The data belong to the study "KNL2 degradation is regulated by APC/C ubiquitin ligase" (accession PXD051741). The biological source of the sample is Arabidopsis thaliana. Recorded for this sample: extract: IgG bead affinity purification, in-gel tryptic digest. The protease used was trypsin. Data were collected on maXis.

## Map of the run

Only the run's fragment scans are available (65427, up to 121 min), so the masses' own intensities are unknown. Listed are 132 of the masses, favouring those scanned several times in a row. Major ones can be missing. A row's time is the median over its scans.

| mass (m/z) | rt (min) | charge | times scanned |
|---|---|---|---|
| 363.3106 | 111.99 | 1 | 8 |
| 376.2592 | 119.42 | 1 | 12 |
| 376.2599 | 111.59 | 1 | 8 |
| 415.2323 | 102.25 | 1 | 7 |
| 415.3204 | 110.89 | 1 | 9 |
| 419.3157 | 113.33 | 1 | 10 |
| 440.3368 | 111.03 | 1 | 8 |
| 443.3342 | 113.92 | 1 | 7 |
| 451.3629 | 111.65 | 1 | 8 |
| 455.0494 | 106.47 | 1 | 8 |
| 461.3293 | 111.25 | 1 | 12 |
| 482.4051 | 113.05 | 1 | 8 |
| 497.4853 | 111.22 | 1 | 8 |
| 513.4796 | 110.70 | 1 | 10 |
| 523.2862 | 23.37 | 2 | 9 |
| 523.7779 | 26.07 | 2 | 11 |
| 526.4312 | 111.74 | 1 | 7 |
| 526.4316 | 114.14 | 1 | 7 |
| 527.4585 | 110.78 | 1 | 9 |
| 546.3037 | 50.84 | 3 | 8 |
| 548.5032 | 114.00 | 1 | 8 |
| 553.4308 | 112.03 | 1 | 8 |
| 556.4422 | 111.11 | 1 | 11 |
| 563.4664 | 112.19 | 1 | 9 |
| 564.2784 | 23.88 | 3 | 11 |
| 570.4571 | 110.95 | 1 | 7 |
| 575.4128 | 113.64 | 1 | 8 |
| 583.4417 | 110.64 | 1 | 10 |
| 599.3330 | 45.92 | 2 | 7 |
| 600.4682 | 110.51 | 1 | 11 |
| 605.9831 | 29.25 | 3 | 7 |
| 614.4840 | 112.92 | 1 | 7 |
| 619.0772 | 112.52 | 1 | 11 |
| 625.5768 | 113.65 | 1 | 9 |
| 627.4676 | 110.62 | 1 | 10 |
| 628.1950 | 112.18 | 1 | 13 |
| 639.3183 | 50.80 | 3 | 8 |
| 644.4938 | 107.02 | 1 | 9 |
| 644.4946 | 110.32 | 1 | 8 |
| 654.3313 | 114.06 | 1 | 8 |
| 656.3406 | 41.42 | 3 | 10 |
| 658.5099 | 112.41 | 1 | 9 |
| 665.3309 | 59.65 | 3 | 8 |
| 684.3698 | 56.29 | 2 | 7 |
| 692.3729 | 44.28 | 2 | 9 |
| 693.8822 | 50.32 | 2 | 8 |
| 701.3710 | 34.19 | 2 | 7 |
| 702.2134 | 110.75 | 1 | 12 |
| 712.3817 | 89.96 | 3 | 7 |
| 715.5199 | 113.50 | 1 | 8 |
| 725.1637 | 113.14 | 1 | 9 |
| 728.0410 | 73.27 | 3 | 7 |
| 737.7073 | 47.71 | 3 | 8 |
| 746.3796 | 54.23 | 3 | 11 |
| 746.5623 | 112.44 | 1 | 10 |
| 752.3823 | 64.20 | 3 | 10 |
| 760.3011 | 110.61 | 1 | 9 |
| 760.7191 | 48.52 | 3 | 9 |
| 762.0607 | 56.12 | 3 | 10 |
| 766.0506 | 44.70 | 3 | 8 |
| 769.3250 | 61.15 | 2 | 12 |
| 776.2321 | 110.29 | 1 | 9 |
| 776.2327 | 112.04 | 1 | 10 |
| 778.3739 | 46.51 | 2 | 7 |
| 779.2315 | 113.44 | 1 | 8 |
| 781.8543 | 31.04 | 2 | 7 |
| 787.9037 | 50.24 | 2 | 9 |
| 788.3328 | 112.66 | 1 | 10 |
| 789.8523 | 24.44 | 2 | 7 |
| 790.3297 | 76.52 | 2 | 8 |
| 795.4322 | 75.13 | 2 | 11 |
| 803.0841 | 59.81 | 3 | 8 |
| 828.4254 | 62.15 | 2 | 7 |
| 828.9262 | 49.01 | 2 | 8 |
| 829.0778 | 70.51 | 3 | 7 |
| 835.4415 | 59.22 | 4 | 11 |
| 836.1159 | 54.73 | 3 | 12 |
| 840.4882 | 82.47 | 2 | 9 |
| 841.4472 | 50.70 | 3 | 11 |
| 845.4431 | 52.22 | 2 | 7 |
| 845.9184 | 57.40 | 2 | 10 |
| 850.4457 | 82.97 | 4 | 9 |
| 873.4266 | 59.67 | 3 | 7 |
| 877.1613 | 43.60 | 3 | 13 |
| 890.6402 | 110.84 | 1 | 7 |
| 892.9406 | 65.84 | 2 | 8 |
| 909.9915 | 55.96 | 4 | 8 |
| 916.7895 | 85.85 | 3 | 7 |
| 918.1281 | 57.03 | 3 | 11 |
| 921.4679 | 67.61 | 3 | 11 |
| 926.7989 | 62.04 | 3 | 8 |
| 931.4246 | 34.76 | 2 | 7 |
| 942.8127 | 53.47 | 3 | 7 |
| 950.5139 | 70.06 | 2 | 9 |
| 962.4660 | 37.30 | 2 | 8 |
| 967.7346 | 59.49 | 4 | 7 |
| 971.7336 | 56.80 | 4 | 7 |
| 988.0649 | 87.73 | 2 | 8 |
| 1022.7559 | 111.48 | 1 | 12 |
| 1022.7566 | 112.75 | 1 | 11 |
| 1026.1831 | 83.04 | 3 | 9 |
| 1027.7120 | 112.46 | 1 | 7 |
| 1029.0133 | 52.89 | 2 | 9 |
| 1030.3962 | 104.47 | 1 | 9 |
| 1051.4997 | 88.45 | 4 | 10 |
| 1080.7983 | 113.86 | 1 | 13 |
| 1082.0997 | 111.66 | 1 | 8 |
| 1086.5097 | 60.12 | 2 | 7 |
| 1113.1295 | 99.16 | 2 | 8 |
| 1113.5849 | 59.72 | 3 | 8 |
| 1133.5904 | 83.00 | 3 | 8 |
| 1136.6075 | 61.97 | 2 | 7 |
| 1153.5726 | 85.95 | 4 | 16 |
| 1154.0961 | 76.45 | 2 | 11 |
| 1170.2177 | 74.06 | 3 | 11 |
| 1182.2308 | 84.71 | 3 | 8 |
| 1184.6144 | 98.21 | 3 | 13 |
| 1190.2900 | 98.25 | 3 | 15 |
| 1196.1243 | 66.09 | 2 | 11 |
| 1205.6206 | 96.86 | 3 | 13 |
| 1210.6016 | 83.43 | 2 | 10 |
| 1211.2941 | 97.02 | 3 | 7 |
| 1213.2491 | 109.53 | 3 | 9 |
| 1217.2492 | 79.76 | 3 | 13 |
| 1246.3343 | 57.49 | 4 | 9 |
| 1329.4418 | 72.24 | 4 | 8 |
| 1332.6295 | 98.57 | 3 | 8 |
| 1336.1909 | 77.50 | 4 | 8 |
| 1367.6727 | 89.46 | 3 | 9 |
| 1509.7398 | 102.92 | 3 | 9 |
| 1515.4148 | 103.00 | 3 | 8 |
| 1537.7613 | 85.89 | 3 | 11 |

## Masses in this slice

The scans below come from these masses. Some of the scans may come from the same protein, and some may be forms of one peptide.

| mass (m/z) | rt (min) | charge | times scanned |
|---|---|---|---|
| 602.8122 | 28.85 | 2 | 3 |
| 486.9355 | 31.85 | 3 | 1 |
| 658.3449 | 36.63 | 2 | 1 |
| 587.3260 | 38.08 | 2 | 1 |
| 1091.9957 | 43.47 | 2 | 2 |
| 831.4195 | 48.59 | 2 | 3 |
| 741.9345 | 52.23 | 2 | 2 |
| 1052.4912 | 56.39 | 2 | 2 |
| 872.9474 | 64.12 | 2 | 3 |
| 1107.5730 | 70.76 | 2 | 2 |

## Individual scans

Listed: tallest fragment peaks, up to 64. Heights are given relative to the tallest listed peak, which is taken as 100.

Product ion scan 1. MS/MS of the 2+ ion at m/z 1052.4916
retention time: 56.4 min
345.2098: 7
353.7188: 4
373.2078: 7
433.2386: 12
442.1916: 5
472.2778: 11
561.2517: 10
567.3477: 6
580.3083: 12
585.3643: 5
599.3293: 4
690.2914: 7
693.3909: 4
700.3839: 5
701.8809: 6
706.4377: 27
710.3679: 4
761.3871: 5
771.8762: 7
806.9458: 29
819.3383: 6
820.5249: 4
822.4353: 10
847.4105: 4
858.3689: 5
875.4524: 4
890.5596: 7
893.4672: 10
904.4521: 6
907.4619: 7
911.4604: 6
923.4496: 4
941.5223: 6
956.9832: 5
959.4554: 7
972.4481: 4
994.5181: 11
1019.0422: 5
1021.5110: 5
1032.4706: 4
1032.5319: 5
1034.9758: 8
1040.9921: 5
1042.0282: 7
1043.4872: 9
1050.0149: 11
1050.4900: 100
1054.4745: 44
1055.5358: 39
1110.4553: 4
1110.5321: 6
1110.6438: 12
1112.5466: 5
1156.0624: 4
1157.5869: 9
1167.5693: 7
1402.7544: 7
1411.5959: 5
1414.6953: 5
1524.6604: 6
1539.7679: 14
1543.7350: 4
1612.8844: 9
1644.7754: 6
Assigned peaks:
433.24  y4+
580.31  y5+
693.39  y6+
822.44  y7+
893.47  y8+
994.52  y9+
1157.59  y10+
1414.70  y12+
1543.74  y13+
1644.78  y14+
959.46  y17++
561.25  b6+
690.29  b7+
819.34  b8+
1110.46  b10+
1411.60  b13+
1524.66  b14+
875.45  y8-H2O+
442.19  b5-H2O+
1043.49  precursor-H2O++
Possible sequences:
- DAATTTEEQYTAELFTANK (prob. 0.99)

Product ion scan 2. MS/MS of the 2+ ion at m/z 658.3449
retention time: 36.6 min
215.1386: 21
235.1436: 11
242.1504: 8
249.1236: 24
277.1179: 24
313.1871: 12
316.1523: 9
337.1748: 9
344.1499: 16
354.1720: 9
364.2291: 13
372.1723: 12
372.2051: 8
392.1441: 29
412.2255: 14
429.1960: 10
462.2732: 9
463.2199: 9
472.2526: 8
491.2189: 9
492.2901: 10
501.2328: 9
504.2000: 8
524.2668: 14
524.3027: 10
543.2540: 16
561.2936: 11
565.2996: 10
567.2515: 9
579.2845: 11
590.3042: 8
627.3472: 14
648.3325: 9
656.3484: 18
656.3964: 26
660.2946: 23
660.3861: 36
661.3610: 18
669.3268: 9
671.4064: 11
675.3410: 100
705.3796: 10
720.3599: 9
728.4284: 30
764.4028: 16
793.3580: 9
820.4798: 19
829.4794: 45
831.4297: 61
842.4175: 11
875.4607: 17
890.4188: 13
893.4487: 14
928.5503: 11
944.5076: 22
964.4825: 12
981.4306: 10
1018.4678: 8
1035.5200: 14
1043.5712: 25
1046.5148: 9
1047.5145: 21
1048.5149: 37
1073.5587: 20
Assigned peaks:
675.34  y6+
831.43  y8+
944.51  y9+
1073.56  y10+
372.17  b3+
354.17  b3-H2O+
524.27  b5-H2O+
215.14  a2+
501.23  internal PSSTQ
Possible sequences:
- EIEIGVPSSTQR (prob. 0.75)

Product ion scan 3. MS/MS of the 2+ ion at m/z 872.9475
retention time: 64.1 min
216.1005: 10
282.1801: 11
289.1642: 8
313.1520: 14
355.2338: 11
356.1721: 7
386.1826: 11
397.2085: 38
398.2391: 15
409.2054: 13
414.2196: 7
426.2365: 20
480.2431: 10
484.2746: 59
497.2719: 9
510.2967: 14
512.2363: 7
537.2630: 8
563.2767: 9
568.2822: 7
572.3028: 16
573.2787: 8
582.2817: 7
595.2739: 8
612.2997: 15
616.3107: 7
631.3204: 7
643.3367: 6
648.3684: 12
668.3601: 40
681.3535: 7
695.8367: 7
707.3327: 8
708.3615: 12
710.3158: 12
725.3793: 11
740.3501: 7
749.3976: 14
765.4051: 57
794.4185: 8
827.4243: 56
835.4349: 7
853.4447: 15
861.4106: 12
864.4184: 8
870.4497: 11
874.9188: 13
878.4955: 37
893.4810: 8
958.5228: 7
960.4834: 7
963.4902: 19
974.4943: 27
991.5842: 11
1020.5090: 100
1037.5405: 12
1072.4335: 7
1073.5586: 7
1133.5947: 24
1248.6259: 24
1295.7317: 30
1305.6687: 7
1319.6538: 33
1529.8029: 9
Assigned peaks:
289.16  y2+
749.40  y6+
864.42  y7+
963.49  y8+
1020.51  y9+
1133.59  y10+
1248.63  y11+
1319.65  y12+
1529.80  y14+
765.41  y14++
216.10  b2+
313.15  b3+
426.24  b4+
497.27  b5+
612.30  b6+
725.38  b7+
616.31  y11-NH3++
409.21  b4-NH3+
480.24  b5-NH3+
595.27  b6-NH3+
708.36  b7-NH3+
398.24  a4+
282.18  internal PLA
397.21  internal PLAD
510.30  internal PLADI
Possible sequences:
- TNPLADIGVDFEAINR (prob. 0.99)

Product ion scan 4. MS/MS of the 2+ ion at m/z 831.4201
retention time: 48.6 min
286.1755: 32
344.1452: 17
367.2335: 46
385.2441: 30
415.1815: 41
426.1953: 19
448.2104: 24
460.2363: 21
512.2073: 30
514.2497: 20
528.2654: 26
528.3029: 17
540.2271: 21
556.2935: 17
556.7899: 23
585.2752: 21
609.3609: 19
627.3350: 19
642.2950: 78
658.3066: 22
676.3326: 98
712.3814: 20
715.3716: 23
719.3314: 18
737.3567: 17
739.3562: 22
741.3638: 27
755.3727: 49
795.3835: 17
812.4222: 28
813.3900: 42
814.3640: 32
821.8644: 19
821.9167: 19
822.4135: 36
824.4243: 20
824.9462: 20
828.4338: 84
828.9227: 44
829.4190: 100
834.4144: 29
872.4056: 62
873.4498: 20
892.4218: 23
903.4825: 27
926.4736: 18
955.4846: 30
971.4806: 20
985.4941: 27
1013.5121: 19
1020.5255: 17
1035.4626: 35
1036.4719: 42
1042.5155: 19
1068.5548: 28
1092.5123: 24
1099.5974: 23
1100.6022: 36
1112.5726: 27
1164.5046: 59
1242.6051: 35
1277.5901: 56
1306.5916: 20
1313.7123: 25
Assigned peaks:
448.21  y4+
585.28  y5+
642.30  y6+
741.36  y7+
872.41  y8+
1035.46  y9+
1164.50  y10+
1277.59  y11+
739.36  y13++
286.18  b3+
385.24  b4+
367.23  b4-H2O+
609.36  b6-H2O+
822.41  precursor-H2O++
1036.47  y9+ isotope
Possible sequences:
- ALTVLEYMVGHGSER (prob. 0.99)

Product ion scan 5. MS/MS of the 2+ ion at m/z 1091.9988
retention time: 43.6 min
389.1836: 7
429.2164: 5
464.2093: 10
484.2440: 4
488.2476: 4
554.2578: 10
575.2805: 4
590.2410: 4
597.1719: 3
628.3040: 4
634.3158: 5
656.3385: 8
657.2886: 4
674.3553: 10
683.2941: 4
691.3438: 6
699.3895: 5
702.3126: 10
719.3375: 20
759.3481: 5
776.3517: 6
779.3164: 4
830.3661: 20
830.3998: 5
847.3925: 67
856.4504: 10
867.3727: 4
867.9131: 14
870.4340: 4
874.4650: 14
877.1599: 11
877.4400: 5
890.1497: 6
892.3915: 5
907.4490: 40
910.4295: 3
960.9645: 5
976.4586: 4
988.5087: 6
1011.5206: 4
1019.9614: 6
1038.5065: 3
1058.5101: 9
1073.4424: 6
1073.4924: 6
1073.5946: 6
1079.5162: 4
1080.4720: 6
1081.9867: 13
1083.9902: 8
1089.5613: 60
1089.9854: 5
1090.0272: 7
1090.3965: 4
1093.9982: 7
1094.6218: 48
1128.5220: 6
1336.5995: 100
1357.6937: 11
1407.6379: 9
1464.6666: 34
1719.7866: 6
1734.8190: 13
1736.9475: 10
Assigned peaks:
464.21  y4+
634.32  y6+
892.39  y8+
1336.60  y12+
1407.64  y13+
1464.67  y14+
910.43  y17++
719.34  b6+
776.35  b7+
847.39  b8+
1128.52  b11+
1719.79  b16+
702.31  b6-NH3+
830.37  b8-NH3+
691.34  a6+
Possible sequences:
- FSEQNIGAPPSYEEAVSDSR (prob. 0.90)

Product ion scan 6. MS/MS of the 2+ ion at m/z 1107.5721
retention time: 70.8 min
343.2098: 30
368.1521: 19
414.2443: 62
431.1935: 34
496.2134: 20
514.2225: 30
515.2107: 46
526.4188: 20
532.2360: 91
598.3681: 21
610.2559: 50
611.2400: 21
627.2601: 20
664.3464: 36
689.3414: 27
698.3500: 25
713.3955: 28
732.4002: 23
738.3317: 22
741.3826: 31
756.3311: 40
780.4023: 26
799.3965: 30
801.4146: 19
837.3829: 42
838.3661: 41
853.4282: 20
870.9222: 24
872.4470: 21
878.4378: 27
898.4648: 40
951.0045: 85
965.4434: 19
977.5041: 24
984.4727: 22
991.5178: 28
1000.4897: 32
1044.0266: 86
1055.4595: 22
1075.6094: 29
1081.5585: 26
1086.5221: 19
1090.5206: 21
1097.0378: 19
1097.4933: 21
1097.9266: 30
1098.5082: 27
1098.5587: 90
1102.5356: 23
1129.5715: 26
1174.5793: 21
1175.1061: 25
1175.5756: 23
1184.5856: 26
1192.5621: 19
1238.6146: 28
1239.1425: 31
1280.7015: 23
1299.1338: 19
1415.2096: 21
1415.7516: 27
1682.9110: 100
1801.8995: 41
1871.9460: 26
Assigned peaks:
343.21  y3+
414.24  y4+
598.37  y6+
713.40  y7+
1415.75  y13+
1682.91  y16+
431.19  b5+
532.24  b6+
799.40  b9+
898.46  b10+
1871.95  b19+
514.22  b6-H2O+
515.21  b6-NH3+
1098.56  precursor-H2O++
Possible sequences:
- SASNATPAVVFIDDLDAIAPAR (prob. 0.90)

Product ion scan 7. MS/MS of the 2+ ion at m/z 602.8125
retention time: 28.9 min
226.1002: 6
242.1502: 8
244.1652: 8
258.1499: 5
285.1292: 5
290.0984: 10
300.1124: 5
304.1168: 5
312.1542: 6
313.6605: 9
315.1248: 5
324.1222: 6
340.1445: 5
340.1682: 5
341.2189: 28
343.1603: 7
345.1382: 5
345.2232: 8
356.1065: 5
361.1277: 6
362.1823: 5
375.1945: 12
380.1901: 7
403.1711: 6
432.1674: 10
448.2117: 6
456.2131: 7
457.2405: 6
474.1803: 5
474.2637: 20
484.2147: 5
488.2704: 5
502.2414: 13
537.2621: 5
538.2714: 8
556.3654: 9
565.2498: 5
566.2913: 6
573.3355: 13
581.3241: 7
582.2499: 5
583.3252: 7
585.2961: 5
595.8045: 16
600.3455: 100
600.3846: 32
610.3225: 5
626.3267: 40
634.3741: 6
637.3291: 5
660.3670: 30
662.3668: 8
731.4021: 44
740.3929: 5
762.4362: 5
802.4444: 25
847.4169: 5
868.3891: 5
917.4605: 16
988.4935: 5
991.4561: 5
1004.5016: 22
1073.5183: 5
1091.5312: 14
Assigned peaks:
375.19  y3+
474.26  y4+
573.34  y5+
660.37  y6+
731.40  y7+
802.44  y8+
917.46  y9+
1004.50  y10+
1091.53  y11+
457.24  y4-NH3+
1073.52  y11-H2O+
537.26  y11-H2O++
456.21  b5-H2O+
290.10  internal SSD
345.14  internal SDAA
Possible sequences:
- LSSDAASVVAER (prob. 0.99)

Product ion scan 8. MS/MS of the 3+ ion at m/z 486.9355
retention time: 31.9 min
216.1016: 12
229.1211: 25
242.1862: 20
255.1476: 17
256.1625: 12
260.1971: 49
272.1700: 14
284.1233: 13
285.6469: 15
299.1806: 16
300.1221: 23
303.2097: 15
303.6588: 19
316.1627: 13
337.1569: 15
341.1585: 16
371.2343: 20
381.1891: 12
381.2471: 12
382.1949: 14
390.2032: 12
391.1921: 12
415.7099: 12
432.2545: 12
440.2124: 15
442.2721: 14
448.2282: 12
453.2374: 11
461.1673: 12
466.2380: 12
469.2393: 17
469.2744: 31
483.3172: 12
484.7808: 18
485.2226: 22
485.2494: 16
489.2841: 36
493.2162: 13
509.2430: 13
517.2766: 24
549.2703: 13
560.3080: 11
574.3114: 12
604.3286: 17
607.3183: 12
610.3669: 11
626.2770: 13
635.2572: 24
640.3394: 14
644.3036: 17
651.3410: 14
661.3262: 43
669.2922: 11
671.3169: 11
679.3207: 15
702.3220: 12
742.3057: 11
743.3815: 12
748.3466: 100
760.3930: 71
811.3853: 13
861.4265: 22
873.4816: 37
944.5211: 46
Assigned peaks:
432.25  y3+
661.33  y5+
760.39  y6+
873.48  y7+
944.52  y8+
216.10  b2+
644.30  y5-NH3+
743.38  y6-NH3+
Possible sequences:
- SQSLVALVNDKER (prob. 0.99)

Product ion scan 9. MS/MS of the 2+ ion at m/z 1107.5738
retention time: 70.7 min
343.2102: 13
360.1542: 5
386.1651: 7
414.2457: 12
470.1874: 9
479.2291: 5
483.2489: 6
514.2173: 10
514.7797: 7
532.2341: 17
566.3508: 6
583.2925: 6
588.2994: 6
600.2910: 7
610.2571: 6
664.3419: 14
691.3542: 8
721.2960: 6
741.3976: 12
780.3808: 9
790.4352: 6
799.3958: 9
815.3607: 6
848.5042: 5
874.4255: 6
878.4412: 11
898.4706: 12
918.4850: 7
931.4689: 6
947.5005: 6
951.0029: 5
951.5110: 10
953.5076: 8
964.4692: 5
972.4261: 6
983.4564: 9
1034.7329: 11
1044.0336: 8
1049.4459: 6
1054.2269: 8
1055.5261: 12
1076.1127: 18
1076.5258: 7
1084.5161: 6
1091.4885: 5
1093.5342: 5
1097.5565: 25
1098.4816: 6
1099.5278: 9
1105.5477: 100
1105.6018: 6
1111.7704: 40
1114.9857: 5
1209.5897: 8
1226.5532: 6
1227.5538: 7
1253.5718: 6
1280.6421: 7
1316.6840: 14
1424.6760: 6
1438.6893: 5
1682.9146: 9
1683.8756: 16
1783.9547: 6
Same precursor as scan 6 and at about the same time. Shared peaks include that scan's b6+, b9+, b10+, y3+, y4+ and y16+.
Assigned peaks:
343.21  y3+
414.25  y4+
1316.68  y12+
1682.91  y16+
1783.95  y17+
360.15  b4+
532.23  b6+
799.40  b9+
898.47  b10+
Possible sequences:
- SASNATPAVVFIDDLDAIAPAR (prob. 0.90)

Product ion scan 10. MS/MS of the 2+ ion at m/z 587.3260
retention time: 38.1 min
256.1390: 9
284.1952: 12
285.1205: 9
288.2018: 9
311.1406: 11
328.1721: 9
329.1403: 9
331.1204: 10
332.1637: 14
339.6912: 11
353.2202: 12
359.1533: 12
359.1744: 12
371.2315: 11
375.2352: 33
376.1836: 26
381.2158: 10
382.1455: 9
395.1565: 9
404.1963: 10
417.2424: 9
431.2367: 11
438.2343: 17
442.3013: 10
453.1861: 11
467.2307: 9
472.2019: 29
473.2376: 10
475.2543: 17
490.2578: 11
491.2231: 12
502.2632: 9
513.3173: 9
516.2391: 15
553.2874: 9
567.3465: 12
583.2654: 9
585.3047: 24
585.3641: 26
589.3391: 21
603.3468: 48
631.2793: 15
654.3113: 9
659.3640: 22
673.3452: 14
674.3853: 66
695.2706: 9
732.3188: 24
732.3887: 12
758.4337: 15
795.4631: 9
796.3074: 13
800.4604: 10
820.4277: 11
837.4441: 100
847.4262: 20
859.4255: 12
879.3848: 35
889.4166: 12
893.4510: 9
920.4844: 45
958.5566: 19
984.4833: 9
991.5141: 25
Relative to scan 8, the neutral mass is about 285.15 Da lighter. Moved by the same mass: scan 8's y5+ to 376.18 (y3+ here), y6+ to 475.25 (y4+ here), y8+ to 659.36 (y6+ here).
Assigned peaks:
376.18  y3+
475.25  y4+
659.36  y6+
758.43  y7+
958.56  y9+
359.15  y3-NH3+
285.12  b3-H2O+
Possible sequences:
- SQSLVALVNDK (prob. 0.90)

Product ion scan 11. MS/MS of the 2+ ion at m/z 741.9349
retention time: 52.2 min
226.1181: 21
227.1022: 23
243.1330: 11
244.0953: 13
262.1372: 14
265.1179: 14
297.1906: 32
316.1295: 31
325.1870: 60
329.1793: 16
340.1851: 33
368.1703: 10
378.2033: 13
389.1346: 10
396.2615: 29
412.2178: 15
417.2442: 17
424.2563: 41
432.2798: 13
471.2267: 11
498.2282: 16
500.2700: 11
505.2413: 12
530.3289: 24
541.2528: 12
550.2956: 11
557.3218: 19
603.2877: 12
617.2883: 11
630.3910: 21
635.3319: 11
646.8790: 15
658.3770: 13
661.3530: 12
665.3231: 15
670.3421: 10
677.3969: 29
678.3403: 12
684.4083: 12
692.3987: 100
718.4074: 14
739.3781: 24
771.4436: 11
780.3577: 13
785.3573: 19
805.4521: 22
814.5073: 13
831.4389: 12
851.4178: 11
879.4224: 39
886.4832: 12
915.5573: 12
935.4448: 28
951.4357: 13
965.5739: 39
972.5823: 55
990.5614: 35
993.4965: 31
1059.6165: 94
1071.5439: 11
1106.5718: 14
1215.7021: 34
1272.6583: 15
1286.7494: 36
Assigned peaks:
630.39  y6+
814.51  y8+
915.56  y9+
972.58  y10+
1059.62  y11+
1215.70  y13+
1286.75  y14+
692.40  y15++
325.19  b4+
424.26  b5+
550.30  b7-H2O+
297.19  a4+
396.26  a5+
226.12  internal PAG
412.22  internal PAGVS
Possible sequences:
- VPAGVSGTALAASLLR (prob. 0.99)

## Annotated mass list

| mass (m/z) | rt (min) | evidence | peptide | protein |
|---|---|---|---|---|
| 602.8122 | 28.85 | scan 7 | LSSDAASVVAER | NUA |
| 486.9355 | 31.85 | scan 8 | SQSLVALVNDKER | EPSIN2 |
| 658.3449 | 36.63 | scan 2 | EIEIGVPSSTQR (uncertain) | CIP111, if the peptide is right |
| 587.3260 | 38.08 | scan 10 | SQSLVALVNDK | EPSIN2 |
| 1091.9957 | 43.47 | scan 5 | FSEQNIGAPPSYEEAVSDSR | EPSIN2 |
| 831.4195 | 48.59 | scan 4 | ALTVLEYMVGHGSER | EPSIN2 (or a close relative) |
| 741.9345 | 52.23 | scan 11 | VPAGVSGTALAASLLR | NUA |
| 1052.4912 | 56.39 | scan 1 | DAATTTEEQYTAELFTANK | NUA |
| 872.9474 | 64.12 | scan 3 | TNPLADIGVDFEAINR | EPSIN2 (or a close relative) |
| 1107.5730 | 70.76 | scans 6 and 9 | SASNATPAVVFIDDLDAIAPAR | CIP111 |

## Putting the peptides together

- Scans 1, 7 and 11: 3 peptides of Nuclear-pore anchor (NUA, A4GSN8). These scans cover residues 13-24, 266-284 and 393-408 of its 2093 residues.
- Scans 3, 4, 5, 8 and 10: 5 peptides of Clathrin interactor EPSIN 2 (EPSIN2, Q67YI9). These scans cover residues 83-97, 133-145, 281-300 and 736-751 of its 895 residues. 2 of the peptides could also come from a close relative.